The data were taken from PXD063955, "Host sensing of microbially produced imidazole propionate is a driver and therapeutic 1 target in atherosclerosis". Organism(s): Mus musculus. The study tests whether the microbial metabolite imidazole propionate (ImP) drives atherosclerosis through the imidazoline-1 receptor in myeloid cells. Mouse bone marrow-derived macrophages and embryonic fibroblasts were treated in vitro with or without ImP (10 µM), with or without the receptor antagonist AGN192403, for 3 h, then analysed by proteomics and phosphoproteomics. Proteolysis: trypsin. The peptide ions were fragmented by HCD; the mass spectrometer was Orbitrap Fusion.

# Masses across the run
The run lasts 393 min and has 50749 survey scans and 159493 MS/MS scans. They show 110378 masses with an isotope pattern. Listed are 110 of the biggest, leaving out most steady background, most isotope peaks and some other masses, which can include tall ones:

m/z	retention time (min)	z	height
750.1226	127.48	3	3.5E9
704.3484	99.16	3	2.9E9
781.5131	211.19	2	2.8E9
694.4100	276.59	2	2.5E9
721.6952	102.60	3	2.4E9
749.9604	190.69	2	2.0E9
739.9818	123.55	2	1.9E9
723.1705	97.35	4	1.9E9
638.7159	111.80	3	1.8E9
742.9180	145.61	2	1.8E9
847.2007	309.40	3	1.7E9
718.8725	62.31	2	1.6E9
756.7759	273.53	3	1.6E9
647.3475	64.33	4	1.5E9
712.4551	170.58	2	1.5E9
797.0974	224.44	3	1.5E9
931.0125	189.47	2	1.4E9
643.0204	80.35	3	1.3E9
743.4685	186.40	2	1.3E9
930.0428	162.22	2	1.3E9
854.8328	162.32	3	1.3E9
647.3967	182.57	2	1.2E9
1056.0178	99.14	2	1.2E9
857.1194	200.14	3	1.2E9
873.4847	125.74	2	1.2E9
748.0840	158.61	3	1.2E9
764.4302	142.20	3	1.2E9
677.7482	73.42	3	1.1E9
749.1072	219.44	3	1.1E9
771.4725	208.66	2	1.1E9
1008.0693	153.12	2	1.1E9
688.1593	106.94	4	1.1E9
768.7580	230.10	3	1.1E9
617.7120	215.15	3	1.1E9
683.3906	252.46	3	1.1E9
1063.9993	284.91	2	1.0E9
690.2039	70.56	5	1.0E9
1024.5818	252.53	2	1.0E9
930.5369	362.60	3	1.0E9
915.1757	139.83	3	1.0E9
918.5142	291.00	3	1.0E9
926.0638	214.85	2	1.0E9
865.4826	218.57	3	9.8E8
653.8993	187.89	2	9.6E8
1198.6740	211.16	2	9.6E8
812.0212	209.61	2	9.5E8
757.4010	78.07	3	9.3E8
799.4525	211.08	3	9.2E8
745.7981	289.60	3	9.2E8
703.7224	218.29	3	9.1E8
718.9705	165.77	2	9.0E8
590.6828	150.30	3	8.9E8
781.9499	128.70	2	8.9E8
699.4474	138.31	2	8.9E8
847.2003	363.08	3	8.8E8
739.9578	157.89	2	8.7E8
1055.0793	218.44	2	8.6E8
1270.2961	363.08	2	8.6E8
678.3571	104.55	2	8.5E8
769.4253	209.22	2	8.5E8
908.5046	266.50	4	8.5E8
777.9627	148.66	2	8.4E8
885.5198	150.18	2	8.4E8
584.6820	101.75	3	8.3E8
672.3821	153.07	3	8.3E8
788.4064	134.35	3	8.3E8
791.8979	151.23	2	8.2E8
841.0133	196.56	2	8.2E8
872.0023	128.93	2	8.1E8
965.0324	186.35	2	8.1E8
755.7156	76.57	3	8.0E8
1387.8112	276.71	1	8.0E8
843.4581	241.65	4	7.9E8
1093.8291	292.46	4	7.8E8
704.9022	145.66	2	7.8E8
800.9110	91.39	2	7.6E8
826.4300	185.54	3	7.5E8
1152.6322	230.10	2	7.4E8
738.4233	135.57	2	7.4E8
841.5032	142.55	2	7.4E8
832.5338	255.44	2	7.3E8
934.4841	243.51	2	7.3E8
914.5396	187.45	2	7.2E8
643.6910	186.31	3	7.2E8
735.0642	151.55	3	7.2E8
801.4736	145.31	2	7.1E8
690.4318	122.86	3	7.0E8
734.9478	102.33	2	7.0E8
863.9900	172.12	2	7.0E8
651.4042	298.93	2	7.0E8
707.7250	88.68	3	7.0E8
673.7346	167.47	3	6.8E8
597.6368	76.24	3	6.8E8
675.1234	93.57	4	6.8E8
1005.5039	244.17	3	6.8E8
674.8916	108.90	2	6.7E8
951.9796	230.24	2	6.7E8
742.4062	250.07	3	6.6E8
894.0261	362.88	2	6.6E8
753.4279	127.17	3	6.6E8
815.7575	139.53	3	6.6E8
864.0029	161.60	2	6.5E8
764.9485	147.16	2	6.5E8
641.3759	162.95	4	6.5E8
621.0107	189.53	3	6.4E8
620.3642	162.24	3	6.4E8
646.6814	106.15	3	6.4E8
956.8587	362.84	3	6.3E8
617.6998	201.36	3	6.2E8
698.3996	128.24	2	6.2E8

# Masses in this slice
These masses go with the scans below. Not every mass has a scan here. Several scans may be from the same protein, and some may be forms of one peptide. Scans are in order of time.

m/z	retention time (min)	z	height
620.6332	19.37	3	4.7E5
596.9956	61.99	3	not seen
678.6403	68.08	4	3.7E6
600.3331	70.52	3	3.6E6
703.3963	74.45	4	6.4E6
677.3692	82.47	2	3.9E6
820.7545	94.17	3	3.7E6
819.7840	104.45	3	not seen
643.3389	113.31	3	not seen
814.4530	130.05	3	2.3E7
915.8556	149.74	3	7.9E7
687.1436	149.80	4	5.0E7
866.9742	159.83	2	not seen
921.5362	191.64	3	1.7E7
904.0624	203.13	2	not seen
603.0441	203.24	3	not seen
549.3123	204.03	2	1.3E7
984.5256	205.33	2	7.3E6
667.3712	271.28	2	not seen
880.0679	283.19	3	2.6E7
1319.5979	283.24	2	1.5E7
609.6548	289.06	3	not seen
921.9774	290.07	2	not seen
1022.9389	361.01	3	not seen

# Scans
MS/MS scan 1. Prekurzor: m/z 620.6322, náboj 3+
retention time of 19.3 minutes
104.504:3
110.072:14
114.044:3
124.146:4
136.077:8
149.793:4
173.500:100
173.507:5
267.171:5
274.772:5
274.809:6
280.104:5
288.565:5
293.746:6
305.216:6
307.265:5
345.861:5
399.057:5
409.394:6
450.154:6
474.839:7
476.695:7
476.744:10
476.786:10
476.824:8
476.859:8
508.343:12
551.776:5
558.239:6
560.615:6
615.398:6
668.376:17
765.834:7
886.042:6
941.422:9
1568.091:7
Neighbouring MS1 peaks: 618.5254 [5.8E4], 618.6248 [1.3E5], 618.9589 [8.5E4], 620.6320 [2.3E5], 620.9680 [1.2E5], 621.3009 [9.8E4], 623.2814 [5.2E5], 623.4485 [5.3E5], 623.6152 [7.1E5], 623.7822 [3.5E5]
Proposed sequence: [+304.2071]-GGDEYDNHC[+57.0215]GK[+304.2071] (low)
Source protein: Cation-dependent mannose-6-phosphate receptor (M6pr, P24668), if the peptide is right
Annotation:
110.072: immonium H
136.077: immonium Y
305.216: whole tag
508.343: y2
668.376: y3
941.422: b6

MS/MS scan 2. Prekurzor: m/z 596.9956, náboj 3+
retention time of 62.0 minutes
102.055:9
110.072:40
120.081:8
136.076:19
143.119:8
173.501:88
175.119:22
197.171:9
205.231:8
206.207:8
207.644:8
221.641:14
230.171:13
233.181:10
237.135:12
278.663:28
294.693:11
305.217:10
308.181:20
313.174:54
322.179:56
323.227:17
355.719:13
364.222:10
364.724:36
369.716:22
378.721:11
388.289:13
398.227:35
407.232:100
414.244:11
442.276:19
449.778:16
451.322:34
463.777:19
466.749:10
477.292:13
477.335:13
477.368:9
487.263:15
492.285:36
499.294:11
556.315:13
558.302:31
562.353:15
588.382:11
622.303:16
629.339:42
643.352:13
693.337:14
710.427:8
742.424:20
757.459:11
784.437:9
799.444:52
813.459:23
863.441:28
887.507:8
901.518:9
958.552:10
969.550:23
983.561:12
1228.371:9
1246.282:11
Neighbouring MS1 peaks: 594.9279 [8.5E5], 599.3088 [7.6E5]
Proposed sequence: [+304.2071]-HGGSLGLGLAAM[+15.9949]GTAR (high)
Source protein: 26S proteasome non-ATPase regulatory subunit 1 (Psmd1, Q3TXS7)
Annotation:
110.072: immonium H
175.119: y1
221.641: b1++
278.663: b3++
305.217: whole tag
313.174: b4-H2O++
322.179: b4++
369.716: b5-H2O++
378.721: b5++
398.227: b6-H2O++
407.232: b6++
442.276: b1
463.777: b7++
487.263: y5-CH4SO
492.285: b8++
499.294: b2
556.315: b3
558.302: y6-CH4SO
622.303: y6
629.339: y7-CH4SO
643.352: b4
693.337: y7
742.424: y8-CH4SO
799.444: y9-CH4SO
813.459: b6
863.441: y9
969.550: y11-CH4SO
983.561: b8

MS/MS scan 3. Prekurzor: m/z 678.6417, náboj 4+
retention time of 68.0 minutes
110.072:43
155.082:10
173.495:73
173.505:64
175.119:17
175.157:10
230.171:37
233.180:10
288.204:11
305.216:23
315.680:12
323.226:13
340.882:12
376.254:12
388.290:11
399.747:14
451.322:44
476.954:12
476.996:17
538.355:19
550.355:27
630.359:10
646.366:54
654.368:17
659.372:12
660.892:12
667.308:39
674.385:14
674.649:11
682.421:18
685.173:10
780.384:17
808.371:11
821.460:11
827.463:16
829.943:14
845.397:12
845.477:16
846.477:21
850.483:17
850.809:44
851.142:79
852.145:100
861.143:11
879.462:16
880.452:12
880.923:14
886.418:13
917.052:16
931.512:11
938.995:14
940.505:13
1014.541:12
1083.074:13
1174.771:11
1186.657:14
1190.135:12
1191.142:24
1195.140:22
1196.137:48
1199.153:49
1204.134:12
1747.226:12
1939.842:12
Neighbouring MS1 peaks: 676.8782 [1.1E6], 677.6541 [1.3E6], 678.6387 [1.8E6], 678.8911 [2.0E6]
Proposed sequence: [+304.2071]-SC[+57.0215]DLVGEK[+304.2071]DK[+304.2071]ESK[+304.2071] (fairly high)
Source protein: Cation-dependent mannose-6-phosphate receptor (M6pr, P24668)
Annotation:
305.216: whole tag
451.322: y1
538.355: y2
550.355: y4++
667.308: b3
674.385: precursor-NH3++++
682.421: y10+++
780.384: b4
879.462: b5
917.052: y8++

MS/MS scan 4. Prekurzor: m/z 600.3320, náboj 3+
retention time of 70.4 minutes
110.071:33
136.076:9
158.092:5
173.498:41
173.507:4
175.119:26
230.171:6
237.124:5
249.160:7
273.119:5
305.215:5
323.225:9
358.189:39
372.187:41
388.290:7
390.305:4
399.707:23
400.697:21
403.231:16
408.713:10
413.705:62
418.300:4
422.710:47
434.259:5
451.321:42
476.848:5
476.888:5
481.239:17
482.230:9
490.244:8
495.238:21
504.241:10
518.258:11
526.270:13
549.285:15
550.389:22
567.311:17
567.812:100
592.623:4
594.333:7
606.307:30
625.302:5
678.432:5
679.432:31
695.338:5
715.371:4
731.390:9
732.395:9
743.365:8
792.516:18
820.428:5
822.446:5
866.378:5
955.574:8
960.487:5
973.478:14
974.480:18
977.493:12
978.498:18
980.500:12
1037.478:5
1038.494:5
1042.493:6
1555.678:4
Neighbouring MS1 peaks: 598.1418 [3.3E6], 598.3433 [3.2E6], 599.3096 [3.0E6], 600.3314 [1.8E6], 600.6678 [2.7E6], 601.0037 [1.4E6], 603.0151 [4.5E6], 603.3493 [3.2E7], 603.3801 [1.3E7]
Proposed sequence: [+304.2071]-EDGHTYIEVK[+304.2071] (high)
Source protein: DNA helicase B (Helb, Q6NVF4)
Annotation:
110.071: immonium H
136.076: immonium Y
305.215: whole tag
372.187: b4++
413.705: b5-H2O++
422.710: b5++
434.259: b1
451.321: y1
495.238: b6-H2O++
504.241: b6++
549.285: b2
550.389: y2
594.333: precursor-H2O+++
606.307: b3
625.302: b8++
679.432: y3
715.371: a4
743.365: b4
792.516: y4
955.574: y5

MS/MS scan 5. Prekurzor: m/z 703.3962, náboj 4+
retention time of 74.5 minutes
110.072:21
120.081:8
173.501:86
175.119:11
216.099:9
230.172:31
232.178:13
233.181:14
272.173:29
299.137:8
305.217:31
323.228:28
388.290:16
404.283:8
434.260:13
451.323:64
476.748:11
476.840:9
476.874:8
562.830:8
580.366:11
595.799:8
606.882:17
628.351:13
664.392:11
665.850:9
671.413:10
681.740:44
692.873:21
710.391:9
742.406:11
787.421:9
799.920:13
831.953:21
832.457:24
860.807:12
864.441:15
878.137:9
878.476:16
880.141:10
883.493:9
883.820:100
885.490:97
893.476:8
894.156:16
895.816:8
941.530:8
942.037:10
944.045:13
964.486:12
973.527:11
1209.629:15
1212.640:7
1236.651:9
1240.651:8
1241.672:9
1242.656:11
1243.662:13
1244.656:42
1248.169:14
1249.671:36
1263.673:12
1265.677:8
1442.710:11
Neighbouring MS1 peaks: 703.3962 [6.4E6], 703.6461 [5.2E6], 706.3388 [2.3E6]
Proposed sequence: [+304.2071]-EEEK[+304.2071]MEVDEAEK[+304.2071]K[+304.2071] (high)
Source protein: 26S proteasome non-ATPase regulatory subunit 1 (Psmd1, Q3TXS7)
Annotation:
305.217: whole tag
434.260: b1
451.323: y1
562.830: b4++
606.882: y5++
628.351: b5++
664.392: y6++
692.873: b6++
742.406: b7++
787.421: b12+++
799.920: b8++
864.441: b9++
964.486: b11++

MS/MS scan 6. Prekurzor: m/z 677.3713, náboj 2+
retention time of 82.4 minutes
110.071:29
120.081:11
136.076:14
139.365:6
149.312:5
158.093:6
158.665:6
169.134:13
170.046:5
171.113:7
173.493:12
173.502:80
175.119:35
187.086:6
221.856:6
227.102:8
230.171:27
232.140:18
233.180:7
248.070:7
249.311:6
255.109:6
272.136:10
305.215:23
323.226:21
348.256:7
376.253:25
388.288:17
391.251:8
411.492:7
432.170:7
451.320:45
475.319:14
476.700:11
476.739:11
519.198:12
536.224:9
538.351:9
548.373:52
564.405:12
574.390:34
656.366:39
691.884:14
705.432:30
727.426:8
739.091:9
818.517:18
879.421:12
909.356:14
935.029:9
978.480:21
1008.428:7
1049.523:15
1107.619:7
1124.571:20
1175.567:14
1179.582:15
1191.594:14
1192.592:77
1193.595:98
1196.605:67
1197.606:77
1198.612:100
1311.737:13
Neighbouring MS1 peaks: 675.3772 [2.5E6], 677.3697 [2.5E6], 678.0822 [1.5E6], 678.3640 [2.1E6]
Proposed sequence: [+304.2071]-AVVMISC[+57.0215]NR (high)
Source protein: Cation-dependent mannose-6-phosphate receptor (M6pr, P24668)
Annotation:
158.093: y1-NH3
175.119: y1
272.136: y2-NH3
305.215: whole tag
348.256: a1
376.253: b1
432.170: y3-NH3
475.319: b2
519.198: y4-NH3
536.224: y4
574.390: b3
705.432: b4
818.517: b5
879.421: y7
978.480: y8

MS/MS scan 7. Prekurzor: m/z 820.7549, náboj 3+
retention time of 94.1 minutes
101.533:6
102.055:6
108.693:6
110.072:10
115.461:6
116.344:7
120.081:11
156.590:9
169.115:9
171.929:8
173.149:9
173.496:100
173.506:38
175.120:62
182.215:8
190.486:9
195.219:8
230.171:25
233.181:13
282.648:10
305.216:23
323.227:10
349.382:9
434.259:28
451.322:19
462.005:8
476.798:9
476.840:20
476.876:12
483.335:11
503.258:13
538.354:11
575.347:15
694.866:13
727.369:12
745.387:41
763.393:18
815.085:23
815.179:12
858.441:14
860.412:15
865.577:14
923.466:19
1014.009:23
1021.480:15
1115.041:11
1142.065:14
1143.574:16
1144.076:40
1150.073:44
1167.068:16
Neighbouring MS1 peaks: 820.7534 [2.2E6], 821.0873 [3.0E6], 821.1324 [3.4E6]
Proposed sequence: [+304.2071]-EASGNEEFK[+304.2071]DEIVNDR (fairly high)
Source protein: Telomerase-binding protein EST1A (Smg6, P61406)
Annotation:
102.055: immonium E
120.081: immonium F
175.120: y1
305.216: whole tag
434.259: b1
503.258: y4
727.369: y6-H2O
745.387: y6
763.393: b5
815.085: precursor-NH3+++
858.441: b10++
860.412: y7
1014.009: y15++
1021.480: b7
1143.574: b15++
1144.076: b15++ isotope

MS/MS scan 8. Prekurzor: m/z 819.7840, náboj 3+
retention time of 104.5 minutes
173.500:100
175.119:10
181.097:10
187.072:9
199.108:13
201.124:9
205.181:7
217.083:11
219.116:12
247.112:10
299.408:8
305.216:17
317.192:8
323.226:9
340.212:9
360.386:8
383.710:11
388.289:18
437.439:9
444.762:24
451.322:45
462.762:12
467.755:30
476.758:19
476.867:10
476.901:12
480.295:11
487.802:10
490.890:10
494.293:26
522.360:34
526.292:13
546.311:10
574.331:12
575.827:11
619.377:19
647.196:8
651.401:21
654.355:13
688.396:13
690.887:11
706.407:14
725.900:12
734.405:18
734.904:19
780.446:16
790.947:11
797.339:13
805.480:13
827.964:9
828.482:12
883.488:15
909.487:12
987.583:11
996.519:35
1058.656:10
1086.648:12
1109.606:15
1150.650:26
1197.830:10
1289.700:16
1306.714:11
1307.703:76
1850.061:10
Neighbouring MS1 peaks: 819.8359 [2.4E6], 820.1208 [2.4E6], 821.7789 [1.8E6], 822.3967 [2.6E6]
Proposed sequence: K[+304.2071]GESVM[+15.9949]VVPTLSEEEAK[+304.2071] (fairly high); alternatively [+304.2071]-KGESVM[+15.9949]VVPTLSEEEAK[+304.2071] (very low)
Source protein: Peroxiredoxin-6 (Prdx6, O08709)
Annotation (best match):
181.097: int PT-H2O
187.072: int GE
199.108: int PT
201.124: int LS
217.083: int ES
219.116: int VM[+15.9949]-CO
247.112: int VM[+15.9949]
305.216: whole tag
451.322: y1
467.755: b6-H2O++
476.758: b6++
522.360: y2
526.292: b7++
575.827: b8++
619.377: b3
651.401: y3
654.355: y9++
688.396: b4-H2O
706.407: b4
780.446: y4
805.480: b5
909.487: y5
987.583: b7-CH4SO
996.519: y6
1086.648: b8-CH4SO
1109.606: y7
1150.650: b8
1289.700: y9-H2O
1307.703: y9

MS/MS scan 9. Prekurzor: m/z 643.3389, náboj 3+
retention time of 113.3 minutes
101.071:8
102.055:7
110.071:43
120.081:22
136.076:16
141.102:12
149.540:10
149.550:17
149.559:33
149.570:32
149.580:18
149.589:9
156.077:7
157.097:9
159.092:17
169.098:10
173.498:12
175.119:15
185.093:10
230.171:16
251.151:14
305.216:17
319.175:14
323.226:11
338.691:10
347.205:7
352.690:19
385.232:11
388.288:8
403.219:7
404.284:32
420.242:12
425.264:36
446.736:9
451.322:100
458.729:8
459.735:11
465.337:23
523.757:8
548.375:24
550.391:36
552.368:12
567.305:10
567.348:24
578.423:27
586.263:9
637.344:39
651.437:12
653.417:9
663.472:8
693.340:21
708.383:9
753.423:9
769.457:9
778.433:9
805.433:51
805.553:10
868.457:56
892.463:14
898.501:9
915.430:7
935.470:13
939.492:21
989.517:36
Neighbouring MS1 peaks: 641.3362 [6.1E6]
Proposed sequence: [+304.2071]-VYWDAPSPAPDHIR (high)
Source protein: Ferric-chelate reductase 1 (FRRS1, Q8K385)
Annotation:
110.071: immonium H
136.076: immonium Y
159.092: immonium W
175.119: y1
305.216: whole tag
319.175: y5++
403.219: y7++
404.284: b1
425.264: y3
446.736: y8++
567.348: b2
637.344: y5
708.383: y6
753.423: b3
805.433: y7
868.457: b4
892.463: y8
939.492: b5
989.517: y9

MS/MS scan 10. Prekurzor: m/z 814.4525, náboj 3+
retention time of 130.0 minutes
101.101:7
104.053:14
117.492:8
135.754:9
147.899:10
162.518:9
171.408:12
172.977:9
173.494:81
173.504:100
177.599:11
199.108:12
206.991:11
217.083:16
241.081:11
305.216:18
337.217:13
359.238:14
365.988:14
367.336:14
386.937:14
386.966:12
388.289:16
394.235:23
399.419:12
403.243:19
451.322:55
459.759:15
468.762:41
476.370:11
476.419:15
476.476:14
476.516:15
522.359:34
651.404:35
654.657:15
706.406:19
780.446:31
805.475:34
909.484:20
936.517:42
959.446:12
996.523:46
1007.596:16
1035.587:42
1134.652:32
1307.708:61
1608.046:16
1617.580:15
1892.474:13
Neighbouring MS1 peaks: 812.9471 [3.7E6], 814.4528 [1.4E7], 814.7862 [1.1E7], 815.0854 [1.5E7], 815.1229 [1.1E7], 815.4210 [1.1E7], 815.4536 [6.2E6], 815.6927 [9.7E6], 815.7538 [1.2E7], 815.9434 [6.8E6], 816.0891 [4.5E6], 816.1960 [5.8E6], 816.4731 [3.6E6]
Compared with scan 8, this peptide measures about 15.99 Da lighter. The peaks in common include scan 8's b5, y1, y2, y3, y4, y5, y6 and y9. Moved by the same mass, divided by the ion's charge: scan 8's b6++ to 468.762, b8 to 1134.652.
Proposed sequence: K[+304.2071]GESVMVVPTLSEEEAK[+304.2071] (fairly high); alternatively [+304.2071]-KGESVMVVPTLSEEEAK[+304.2071] (very low)
Source protein: Peroxiredoxin-6 (Prdx6, O08709)
Annotation (best match):
104.053: immonium M
199.108: int PT
217.083: int ES
305.216: whole tag
394.235: b5-H2O++
403.243: b5++
451.322: y1
459.759: b6-H2O++
468.762: b6++
522.359: y2
651.404: y3
706.406: b4
780.446: y4
805.475: b5
909.484: y5
936.517: b6
996.523: y6
1007.596: a7
1035.587: b7
1134.652: b8
1307.708: y9

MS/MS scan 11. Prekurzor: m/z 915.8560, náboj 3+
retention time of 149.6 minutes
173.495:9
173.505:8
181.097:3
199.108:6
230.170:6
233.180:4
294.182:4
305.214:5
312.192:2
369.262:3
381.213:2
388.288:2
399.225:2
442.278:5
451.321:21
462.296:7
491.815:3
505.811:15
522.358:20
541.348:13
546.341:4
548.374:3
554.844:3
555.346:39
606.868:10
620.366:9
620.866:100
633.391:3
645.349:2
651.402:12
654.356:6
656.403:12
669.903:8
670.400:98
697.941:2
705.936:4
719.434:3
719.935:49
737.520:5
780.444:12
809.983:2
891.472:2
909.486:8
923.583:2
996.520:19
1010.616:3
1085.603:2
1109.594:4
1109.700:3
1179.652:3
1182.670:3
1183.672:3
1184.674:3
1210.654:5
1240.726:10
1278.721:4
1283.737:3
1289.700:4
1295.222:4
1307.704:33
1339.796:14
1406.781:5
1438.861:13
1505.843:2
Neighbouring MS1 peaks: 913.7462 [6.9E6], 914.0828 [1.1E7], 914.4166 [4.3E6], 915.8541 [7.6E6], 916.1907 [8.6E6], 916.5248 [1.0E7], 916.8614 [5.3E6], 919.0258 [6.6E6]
Relative to scan 10, the neutral mass is about 304.21 Da heavier. Recurring here: that scan's y1, y2, y3, y4, y5, y6 and y9. Shifted by that mass, divided by the ion's charge: scan 10's b4 to 1010.616, b5++ to 555.346, b6 to 1240.726, b6++ to 620.866, b7 to 1339.796.
Proposed sequence: [+304.2071]-K[+304.2071]GESVMVVPTLSEEEAK[+304.2071] (high)
Source protein: Peroxiredoxin-6 (Prdx6, O08709)
Annotation:
181.097: int PT-H2O
199.108: int PT
294.182: int PTL-H2O
305.214: whole tag
312.192: int PTL
369.262: b1++
399.225: int PTLS
451.321: y1
462.296: b3++
505.811: b4++
522.358: y2
546.341: b5-H2O++
555.346: b5++
620.866: b6++
633.391: y3-H2O
645.349: y9-H2O++
651.402: y3
654.356: y9++
670.400: b7++
719.935: b8++
737.520: b1
780.444: y4
809.983: b10-H2O++
891.472: y5-H2O
909.486: y5
923.583: b3
996.520: y6
1010.616: b4
1210.654: y8
1240.726: b6
1289.700: y9-H2O
1307.704: y9
1339.796: b7
1406.781: y10
1438.861: b8
1505.843: y11

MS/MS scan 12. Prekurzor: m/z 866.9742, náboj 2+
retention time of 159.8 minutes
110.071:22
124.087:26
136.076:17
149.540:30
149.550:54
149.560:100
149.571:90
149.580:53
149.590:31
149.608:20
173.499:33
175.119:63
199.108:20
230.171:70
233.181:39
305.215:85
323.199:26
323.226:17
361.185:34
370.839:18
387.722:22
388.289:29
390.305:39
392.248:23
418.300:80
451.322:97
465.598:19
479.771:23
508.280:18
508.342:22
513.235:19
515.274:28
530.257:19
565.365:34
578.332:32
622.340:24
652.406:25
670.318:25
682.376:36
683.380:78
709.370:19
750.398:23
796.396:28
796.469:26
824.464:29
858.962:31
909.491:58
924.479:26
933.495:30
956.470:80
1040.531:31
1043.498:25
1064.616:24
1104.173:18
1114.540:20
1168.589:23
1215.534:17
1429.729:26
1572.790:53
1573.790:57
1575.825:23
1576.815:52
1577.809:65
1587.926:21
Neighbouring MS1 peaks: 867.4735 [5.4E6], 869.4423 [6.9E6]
Proposed sequence: [+304.2071]-LC[+57.0215]MSLMQNK[+304.2071] (high)
Source protein: 26S proteasome non-ATPase regulatory subunit 1 (Psmd1, Q3TXS7)
Annotation:
305.215: whole tag
390.305: a1
418.300: b1
451.322: y1
565.365: y2
578.332: b2
709.370: b3
824.464: y4
909.491: b5
1040.531: b6
1168.589: b7
Likely co-fragmented peptide: [+304.2071]-TSEAGPDK[+304.2071]ETASTLVQEASPELSPEER, charge 4, m/z 867.45; its peaks: y1 175.119, y4 530.257, b3 622.340, b5 750.398, y8 956.470, y9 1043.498, y10 1114.540

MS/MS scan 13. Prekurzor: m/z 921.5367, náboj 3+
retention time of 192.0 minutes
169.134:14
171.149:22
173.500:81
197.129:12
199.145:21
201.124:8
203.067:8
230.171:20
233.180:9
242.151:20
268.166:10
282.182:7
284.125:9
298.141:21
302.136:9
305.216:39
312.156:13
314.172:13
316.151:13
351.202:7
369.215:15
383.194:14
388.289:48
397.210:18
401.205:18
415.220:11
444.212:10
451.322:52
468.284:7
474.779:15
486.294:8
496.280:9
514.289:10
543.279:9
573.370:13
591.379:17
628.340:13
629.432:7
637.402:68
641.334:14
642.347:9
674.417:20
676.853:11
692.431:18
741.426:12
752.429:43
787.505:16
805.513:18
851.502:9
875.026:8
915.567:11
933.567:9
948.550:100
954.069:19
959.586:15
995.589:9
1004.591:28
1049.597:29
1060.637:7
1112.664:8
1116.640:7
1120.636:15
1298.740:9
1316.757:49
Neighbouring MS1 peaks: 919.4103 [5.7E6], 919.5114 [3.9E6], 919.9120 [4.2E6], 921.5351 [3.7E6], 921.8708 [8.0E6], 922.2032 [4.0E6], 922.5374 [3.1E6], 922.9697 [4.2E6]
Proposed sequence: VVDSLQLTGTK[+304.2071]PVATPVDWK[+304.2071] (high)
Source protein: Peroxiredoxin-6 (Prdx6, O08709)
Annotation:
169.134: int PV-CO
171.149: a2
197.129: int PV
199.145: b2
201.124: int SL
203.067: int DS
242.151: int LQ
268.166: int PVA
284.125: int VDS-H2O
298.141: int DSL-H2O
302.136: int VDS
305.216: whole tag
312.156: int PVD
314.172: b3
316.151: int DSL
369.215: int PVAT
383.194: b4-H2O
401.205: b4
415.220: int VDSL
444.212: int DSLQ
451.322: y1
474.779: y5++
486.294: a5
496.280: b5-H2O
514.289: b5
573.370: int GTK[+304.2071]-H2O
591.379: int GTK[+304.2071]
629.432: int K[+304.2071]PV
637.402: y2
642.347: b6
692.431: int TGTK[+304.2071]
752.429: y3
851.502: y4
875.026: y10++
948.550: y5
954.069: y12++
995.589: y13-H2O++
1004.591: y13++
1049.597: y6
1120.636: y7
1298.740: y9-H2O
1316.757: y9

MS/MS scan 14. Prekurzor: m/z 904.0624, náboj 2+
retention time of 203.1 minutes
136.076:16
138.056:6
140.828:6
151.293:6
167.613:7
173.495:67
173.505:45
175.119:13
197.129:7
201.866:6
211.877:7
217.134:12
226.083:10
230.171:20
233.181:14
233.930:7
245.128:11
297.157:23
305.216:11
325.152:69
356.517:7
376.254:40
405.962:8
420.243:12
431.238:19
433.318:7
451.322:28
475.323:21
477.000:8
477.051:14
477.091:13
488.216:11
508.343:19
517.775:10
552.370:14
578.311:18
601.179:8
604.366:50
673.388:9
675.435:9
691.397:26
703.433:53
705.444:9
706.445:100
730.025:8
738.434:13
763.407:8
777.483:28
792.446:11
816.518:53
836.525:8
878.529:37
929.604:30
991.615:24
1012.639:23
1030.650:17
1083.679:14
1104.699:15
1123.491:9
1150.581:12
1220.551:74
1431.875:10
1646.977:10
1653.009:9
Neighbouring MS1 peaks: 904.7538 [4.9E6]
Proposed sequence: [+304.2071]-AVEVLLTAPTGK[+304.2071] (high)
Source protein: DNA helicase B (Helb, Q6NVF4)
Annotation:
305.216: whole tag
376.254: b1
451.322: y1
475.323: b2
508.343: y2
604.366: b3
675.435: a4
703.433: b4
706.445: y4
777.483: y5
816.518: b5
878.529: y6
929.604: b6
991.615: y7
1012.639: b7-H2O
1030.650: b7
1083.679: b8-H2O
1104.699: y8
1431.875: y11

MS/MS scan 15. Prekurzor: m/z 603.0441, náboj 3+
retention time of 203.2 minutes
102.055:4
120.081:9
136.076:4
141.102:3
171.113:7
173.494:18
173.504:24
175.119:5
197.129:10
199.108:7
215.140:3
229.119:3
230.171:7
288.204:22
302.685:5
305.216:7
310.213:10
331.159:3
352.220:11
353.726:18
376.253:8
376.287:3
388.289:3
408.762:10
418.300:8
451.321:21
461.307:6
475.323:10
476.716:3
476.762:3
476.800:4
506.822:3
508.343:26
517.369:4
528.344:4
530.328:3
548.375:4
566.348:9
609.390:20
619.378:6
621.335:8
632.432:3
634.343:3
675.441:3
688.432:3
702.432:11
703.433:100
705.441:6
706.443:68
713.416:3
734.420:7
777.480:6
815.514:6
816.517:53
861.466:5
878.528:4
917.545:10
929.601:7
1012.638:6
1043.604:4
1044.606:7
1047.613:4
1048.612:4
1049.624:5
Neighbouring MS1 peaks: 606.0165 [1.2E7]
The same neutral mass as scan 14, in a different charge state and at about the same time. Recurring here: scan 14's b4, b5, b6, y1, y2, y4, y5 and y6.
Proposed sequence: [+304.2071]-AVEVLLTAPTGK[+304.2071] (high)
Source protein: DNA helicase B (Helb, Q6NVF4)
Annotation:
102.055: immonium E
171.113: int PT-CO
197.129: int LT-H2O
199.108: int PT
215.140: int LT
229.119: int VE
305.216: whole tag
353.726: y4++
376.253: b1
451.321: y1
475.323: b2
508.343: y2
609.390: y3
675.441: a4
688.432: y4-H2O
703.433: b4
706.443: y4
777.480: y5
816.517: b5
878.528: y6
929.601: b6
1012.638: b7-H2O

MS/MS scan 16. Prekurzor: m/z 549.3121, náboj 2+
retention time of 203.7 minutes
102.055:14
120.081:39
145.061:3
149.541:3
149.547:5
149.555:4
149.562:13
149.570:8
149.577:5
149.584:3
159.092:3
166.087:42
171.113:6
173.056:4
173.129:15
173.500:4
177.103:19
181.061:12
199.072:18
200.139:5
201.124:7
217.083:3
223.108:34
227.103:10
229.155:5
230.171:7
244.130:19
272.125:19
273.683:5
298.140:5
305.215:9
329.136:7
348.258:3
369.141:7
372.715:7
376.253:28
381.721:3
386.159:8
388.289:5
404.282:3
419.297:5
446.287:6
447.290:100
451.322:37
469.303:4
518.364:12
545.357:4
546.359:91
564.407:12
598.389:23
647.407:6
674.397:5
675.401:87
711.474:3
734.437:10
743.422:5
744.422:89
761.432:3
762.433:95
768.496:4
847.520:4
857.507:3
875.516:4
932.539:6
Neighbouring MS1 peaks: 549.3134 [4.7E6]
Proposed sequence: [+304.2071]-AAVESLGF (high)
Source protein: 26S proteasome non-ATPase regulatory subunit 1 (Psmd1, Q3TXS7)
Annotation:
102.055: immonium E
120.081: immonium F
166.087: y1
171.113: int AV
173.129: int SL-CO
199.072: int ES-H2O
201.124: int SL
217.083: int ES
223.108: y2
305.215: whole tag
348.258: a1
376.253: b1
419.297: a2
447.290: b2
518.364: a3
546.359: b3
647.407: a4
675.401: b4
734.437: a5
744.422: b5-H2O
762.433: b5
847.520: a6
857.507: b6-H2O
875.516: b6
932.539: b7

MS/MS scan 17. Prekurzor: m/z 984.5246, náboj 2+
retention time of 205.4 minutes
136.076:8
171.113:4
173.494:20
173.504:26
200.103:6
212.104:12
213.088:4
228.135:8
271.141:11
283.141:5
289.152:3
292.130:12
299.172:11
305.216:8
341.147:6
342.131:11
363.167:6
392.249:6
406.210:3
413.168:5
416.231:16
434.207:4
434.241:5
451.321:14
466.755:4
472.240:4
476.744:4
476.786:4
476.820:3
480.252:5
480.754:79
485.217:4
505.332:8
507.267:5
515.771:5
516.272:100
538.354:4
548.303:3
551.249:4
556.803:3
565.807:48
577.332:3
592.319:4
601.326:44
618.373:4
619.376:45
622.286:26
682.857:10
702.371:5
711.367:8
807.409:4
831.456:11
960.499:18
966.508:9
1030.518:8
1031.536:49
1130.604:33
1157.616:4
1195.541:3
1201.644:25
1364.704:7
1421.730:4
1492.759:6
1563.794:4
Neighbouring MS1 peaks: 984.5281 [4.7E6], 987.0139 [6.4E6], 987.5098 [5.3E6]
Proposed sequence: unassigned

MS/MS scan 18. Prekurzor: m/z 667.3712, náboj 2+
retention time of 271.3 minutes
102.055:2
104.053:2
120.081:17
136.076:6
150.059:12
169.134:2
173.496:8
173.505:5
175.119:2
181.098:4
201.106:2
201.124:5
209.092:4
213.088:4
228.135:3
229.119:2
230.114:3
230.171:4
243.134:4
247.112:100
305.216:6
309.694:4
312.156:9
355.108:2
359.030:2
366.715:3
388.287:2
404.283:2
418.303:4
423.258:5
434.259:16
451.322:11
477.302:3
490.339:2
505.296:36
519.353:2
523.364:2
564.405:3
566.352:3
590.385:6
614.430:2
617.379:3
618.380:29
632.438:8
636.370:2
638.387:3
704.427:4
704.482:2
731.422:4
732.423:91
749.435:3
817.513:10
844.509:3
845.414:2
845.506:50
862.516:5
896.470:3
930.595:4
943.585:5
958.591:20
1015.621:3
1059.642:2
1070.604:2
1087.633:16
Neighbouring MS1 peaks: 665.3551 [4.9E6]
Proposed sequence: [+304.2071]-EAINLLEPM (high)
Source protein: 26S proteasome non-ATPase regulatory subunit 1 (Psmd1, Q3TXS7)
Annotation:
102.055: immonium E
104.053: immonium M
150.059: y1
228.135: int IN
243.134: int LE
247.112: y2
305.216: whole tag
434.259: b1
477.302: a2
505.296: b2
590.385: a3
618.380: b3
704.427: a4
732.423: b4
817.513: a5
845.506: b5
930.595: a6
958.591: b6
1059.642: a7
1070.604: b7-NH3
1087.633: b7

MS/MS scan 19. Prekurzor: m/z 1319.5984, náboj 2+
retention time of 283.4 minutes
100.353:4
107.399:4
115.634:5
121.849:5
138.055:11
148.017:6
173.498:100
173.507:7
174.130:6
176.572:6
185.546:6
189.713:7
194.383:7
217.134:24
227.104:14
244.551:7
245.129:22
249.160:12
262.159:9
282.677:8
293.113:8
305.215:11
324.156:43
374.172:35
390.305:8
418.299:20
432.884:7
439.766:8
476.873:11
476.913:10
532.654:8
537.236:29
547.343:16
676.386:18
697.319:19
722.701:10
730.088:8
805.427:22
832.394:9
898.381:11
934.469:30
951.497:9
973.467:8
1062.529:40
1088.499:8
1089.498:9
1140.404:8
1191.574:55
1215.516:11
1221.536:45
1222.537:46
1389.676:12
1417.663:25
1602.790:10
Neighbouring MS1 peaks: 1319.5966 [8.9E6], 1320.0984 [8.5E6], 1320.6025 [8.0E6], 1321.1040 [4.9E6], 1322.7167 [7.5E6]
Proposed sequence: [+304.2071]-IEEEEQEPEPPEPFEYIDD (high)
Source protein: 26S proteasome non-ATPase regulatory subunit 1 (Psmd1, Q3TXS7)
Annotation:
305.215: whole tag
324.156: int PEP
374.172: int EPF
390.305: a1
418.299: b1
537.236: int PFEY
547.343: b2
676.386: b3
697.319: int PPEPFE
805.427: b4
898.381: y7
934.469: b5
1062.529: b6
1191.574: b7
1221.536: y10
1222.537: y10 isotope
1389.676: a9
1417.663: b9

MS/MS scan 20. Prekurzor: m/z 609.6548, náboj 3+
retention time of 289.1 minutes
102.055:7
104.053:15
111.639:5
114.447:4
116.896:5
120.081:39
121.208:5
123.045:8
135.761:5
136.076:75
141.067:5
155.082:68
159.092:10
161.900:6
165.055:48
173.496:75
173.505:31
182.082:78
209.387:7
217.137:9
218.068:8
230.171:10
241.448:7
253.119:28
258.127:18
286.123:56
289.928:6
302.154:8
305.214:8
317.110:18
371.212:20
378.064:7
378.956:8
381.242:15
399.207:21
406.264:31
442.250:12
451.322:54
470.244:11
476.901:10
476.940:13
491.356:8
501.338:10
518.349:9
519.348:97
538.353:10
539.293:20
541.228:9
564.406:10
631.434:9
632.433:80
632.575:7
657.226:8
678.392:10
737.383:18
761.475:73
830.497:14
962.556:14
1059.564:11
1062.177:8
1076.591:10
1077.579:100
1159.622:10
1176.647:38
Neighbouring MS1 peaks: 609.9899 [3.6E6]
Proposed sequence: [+304.2071]-TILESNDVPGMLAY (high)
Source protein: 26S proteasome non-ATPase regulatory subunit 1 (Psmd1, Q3TXS7)
Annotation:
102.055: immonium E
104.053: immonium M
136.076: immonium Y
155.082: int PG
182.082: y1
253.119: y2
286.123: int PGM
302.154: int GML
305.214: whole tag
317.110: int SND
399.207: int PGML
406.264: b1
470.244: int PGMLA
491.356: a2
501.338: b2-H2O
519.348: b2
632.433: b3
761.475: b4
830.497: b5-H2O
962.556: b6
1059.564: b7-H2O
1077.579: b7
1159.622: b8-NH3
1176.647: b8

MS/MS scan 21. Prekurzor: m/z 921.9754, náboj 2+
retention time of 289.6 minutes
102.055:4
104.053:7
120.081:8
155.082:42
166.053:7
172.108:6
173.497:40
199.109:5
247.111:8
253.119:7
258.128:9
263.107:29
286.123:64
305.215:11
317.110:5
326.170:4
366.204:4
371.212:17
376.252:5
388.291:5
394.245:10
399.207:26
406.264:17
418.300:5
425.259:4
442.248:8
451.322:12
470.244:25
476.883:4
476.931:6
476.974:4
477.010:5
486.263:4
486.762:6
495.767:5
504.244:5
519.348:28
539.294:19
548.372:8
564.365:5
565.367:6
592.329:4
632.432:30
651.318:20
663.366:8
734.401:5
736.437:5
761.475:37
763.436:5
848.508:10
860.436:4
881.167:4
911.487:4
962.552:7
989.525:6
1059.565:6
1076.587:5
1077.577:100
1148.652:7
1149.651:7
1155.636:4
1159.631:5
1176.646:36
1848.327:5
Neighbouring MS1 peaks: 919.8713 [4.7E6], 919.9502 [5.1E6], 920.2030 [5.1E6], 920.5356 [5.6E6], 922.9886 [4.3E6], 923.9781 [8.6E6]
Against scan 20, the neutral mass is about 15.99 Da heavier. Shared peaks include scan 20's b1, b2, b3, b4, b6, b7, b8 and y2.
Proposed sequence: [+304.2071]-TILESNDVPGM[+15.9949]LAY (medium); alternatively [+304.2071]-TILESNDVP[+15.9949]GMLAY (very low)
Source protein: 26S proteasome non-ATPase regulatory subunit 1 (Psmd1, Q3TXS7)
Annotation (best match):
102.055: immonium E
104.053: immonium M
253.119: y2
305.215: whole tag
317.110: int SND
366.204: y3
406.264: b1
519.348: b2
632.432: b3
761.475: b4
848.508: b5
962.552: b6
1059.565: b7-H2O
1077.577: b7
1148.652: a8
1149.651: a8 isotope
1159.631: b8-NH3
1176.646: b8

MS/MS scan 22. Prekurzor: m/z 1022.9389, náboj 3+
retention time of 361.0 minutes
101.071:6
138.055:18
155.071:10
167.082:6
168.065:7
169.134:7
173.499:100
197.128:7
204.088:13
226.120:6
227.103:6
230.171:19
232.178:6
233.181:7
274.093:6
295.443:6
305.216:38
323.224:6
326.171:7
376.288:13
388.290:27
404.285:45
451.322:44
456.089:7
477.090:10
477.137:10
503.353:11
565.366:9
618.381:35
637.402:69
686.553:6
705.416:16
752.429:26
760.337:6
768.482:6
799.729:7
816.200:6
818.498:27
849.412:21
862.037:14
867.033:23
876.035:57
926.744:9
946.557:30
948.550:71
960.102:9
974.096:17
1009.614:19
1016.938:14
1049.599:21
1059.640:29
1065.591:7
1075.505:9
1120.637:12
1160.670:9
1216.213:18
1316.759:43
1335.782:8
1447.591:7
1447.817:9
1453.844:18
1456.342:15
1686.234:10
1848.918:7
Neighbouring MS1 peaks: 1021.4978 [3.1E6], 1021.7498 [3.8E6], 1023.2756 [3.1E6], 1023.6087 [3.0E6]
Against scan 13, this peptide measures about 304.21 Da heavier. Shared peaks include that scan's y1, y2, y3, y5, y6, y7 and y9. Moved by the same mass: that scan's b2 to 503.353, b3 to 618.381, b4 to 705.416, b5 to 818.498, b6 to 946.557.
Proposed sequence: [+304.2071]-VVDSLQLTGTK[+304.2071]PVATPVDWK[+304.2071] (high)
Source protein: Peroxiredoxin-6 (Prdx6, O08709)
Annotation:
101.071: immonium Q
169.134: int PV-CO
197.128: int PV
305.216: whole tag
376.288: a1
404.285: b1
451.322: y1
503.353: b2
618.381: b3
637.402: y2
705.416: b4
752.429: y3
818.498: b5
867.033: b11-H2O++
876.035: b11++
946.557: b6
948.550: y5
974.096: b13++
1009.614: b14++
1016.938: precursor-H2O+++
1049.599: y6
1059.640: b7
1120.637: y7
1216.213: y17-H2O++
1316.759: y9

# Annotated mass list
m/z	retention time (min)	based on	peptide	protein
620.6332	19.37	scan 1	[+304.2071]-GGDEYDNHC[+57.0215]GK[+304.2071] (uncertain)	M6pr, if the peptide is right
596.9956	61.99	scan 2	[+304.2071]-HGGSLGLGLAAM[+15.9949]GTAR	Psmd1
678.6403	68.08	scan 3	[+304.2071]-SC[+57.0215]DLVGEK[+304.2071]DK[+304.2071]ESK[+304.2071]	M6pr
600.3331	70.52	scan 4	[+304.2071]-EDGHTYIEVK[+304.2071]	Helb
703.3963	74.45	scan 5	[+304.2071]-EEEK[+304.2071]MEVDEAEK[+304.2071]K[+304.2071]	Psmd1
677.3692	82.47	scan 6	[+304.2071]-AVVMISC[+57.0215]NR	M6pr
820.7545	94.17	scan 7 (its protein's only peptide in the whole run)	[+304.2071]-EASGNEEFK[+304.2071]DEIVNDR	Smg6 (rests on one peptide)
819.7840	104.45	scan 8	K[+304.2071]GESVM[+15.9949]VVPTLSEEEAK[+304.2071] (site uncertain)	Prdx6
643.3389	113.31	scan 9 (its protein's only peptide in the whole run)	[+304.2071]-VYWDAPSPAPDHIR	FRRS1 (rests on one peptide)
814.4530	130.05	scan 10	K[+304.2071]GESVMVVPTLSEEEAK[+304.2071] (site uncertain)	Prdx6
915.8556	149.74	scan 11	[+304.2071]-K[+304.2071]GESVMVVPTLSEEEAK[+304.2071]	Prdx6
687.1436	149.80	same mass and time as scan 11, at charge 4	[+304.2071]-K[+304.2071]GESVMVVPTLSEEEAK[+304.2071]	Prdx6
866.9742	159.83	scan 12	[+304.2071]-LC[+57.0215]MSLMQNK[+304.2071]	Psmd1
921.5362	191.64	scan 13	VVDSLQLTGTK[+304.2071]PVATPVDWK[+304.2071]	Prdx6
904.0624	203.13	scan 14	[+304.2071]-AVEVLLTAPTGK[+304.2071]	Helb
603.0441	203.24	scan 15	[+304.2071]-AVEVLLTAPTGK[+304.2071]	Helb
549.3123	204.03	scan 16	[+304.2071]-AAVESLGF	Psmd1
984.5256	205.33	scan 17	unknown	-
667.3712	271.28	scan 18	[+304.2071]-EAINLLEPM	Psmd1
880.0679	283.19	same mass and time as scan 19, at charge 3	[+304.2071]-IEEEEQEPEPPEPFEYIDD	Psmd1
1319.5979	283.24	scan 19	[+304.2071]-IEEEEQEPEPPEPFEYIDD	Psmd1
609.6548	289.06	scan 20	[+304.2071]-TILESNDVPGMLAY	Psmd1
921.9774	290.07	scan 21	[+304.2071]-TILESNDVPGM[+15.9949]LAY (site uncertain)	Psmd1
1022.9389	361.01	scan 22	[+304.2071]-VVDSLQLTGTK[+304.2071]PVATPVDWK[+304.2071]	Prdx6

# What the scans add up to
- Scans 2, 5, 12, 16, 18, 19, 20 and 21: 7 peptides of 26S proteasome non-ATPase regulatory subunit 1 (Psmd1, Q3TXS7). These scans cover residues 166-179, 183-191, 475-490, 617-624, 667-675, 850-862 and 935-953 of its 953 residues.
- Scans 3 and 6: 2 peptides of Cation-dependent mannose-6-phosphate receptor (M6pr, P24668). These scans cover residues 32-44 and 140-148 of its 278 residues. Scan 1 may belong here too.
- Scans 4, 14 and 15: 2 peptides of DNA helicase B (Helb, Q6NVF4). These scans cover residues 296-305 and 512-523 of its 1074 residues.
- Scans 8, 10, 11, 13 and 22: 2 peptides of Peroxiredoxin-6 (Prdx6, O08709). These scans cover residues 163-199 of its 224 residues.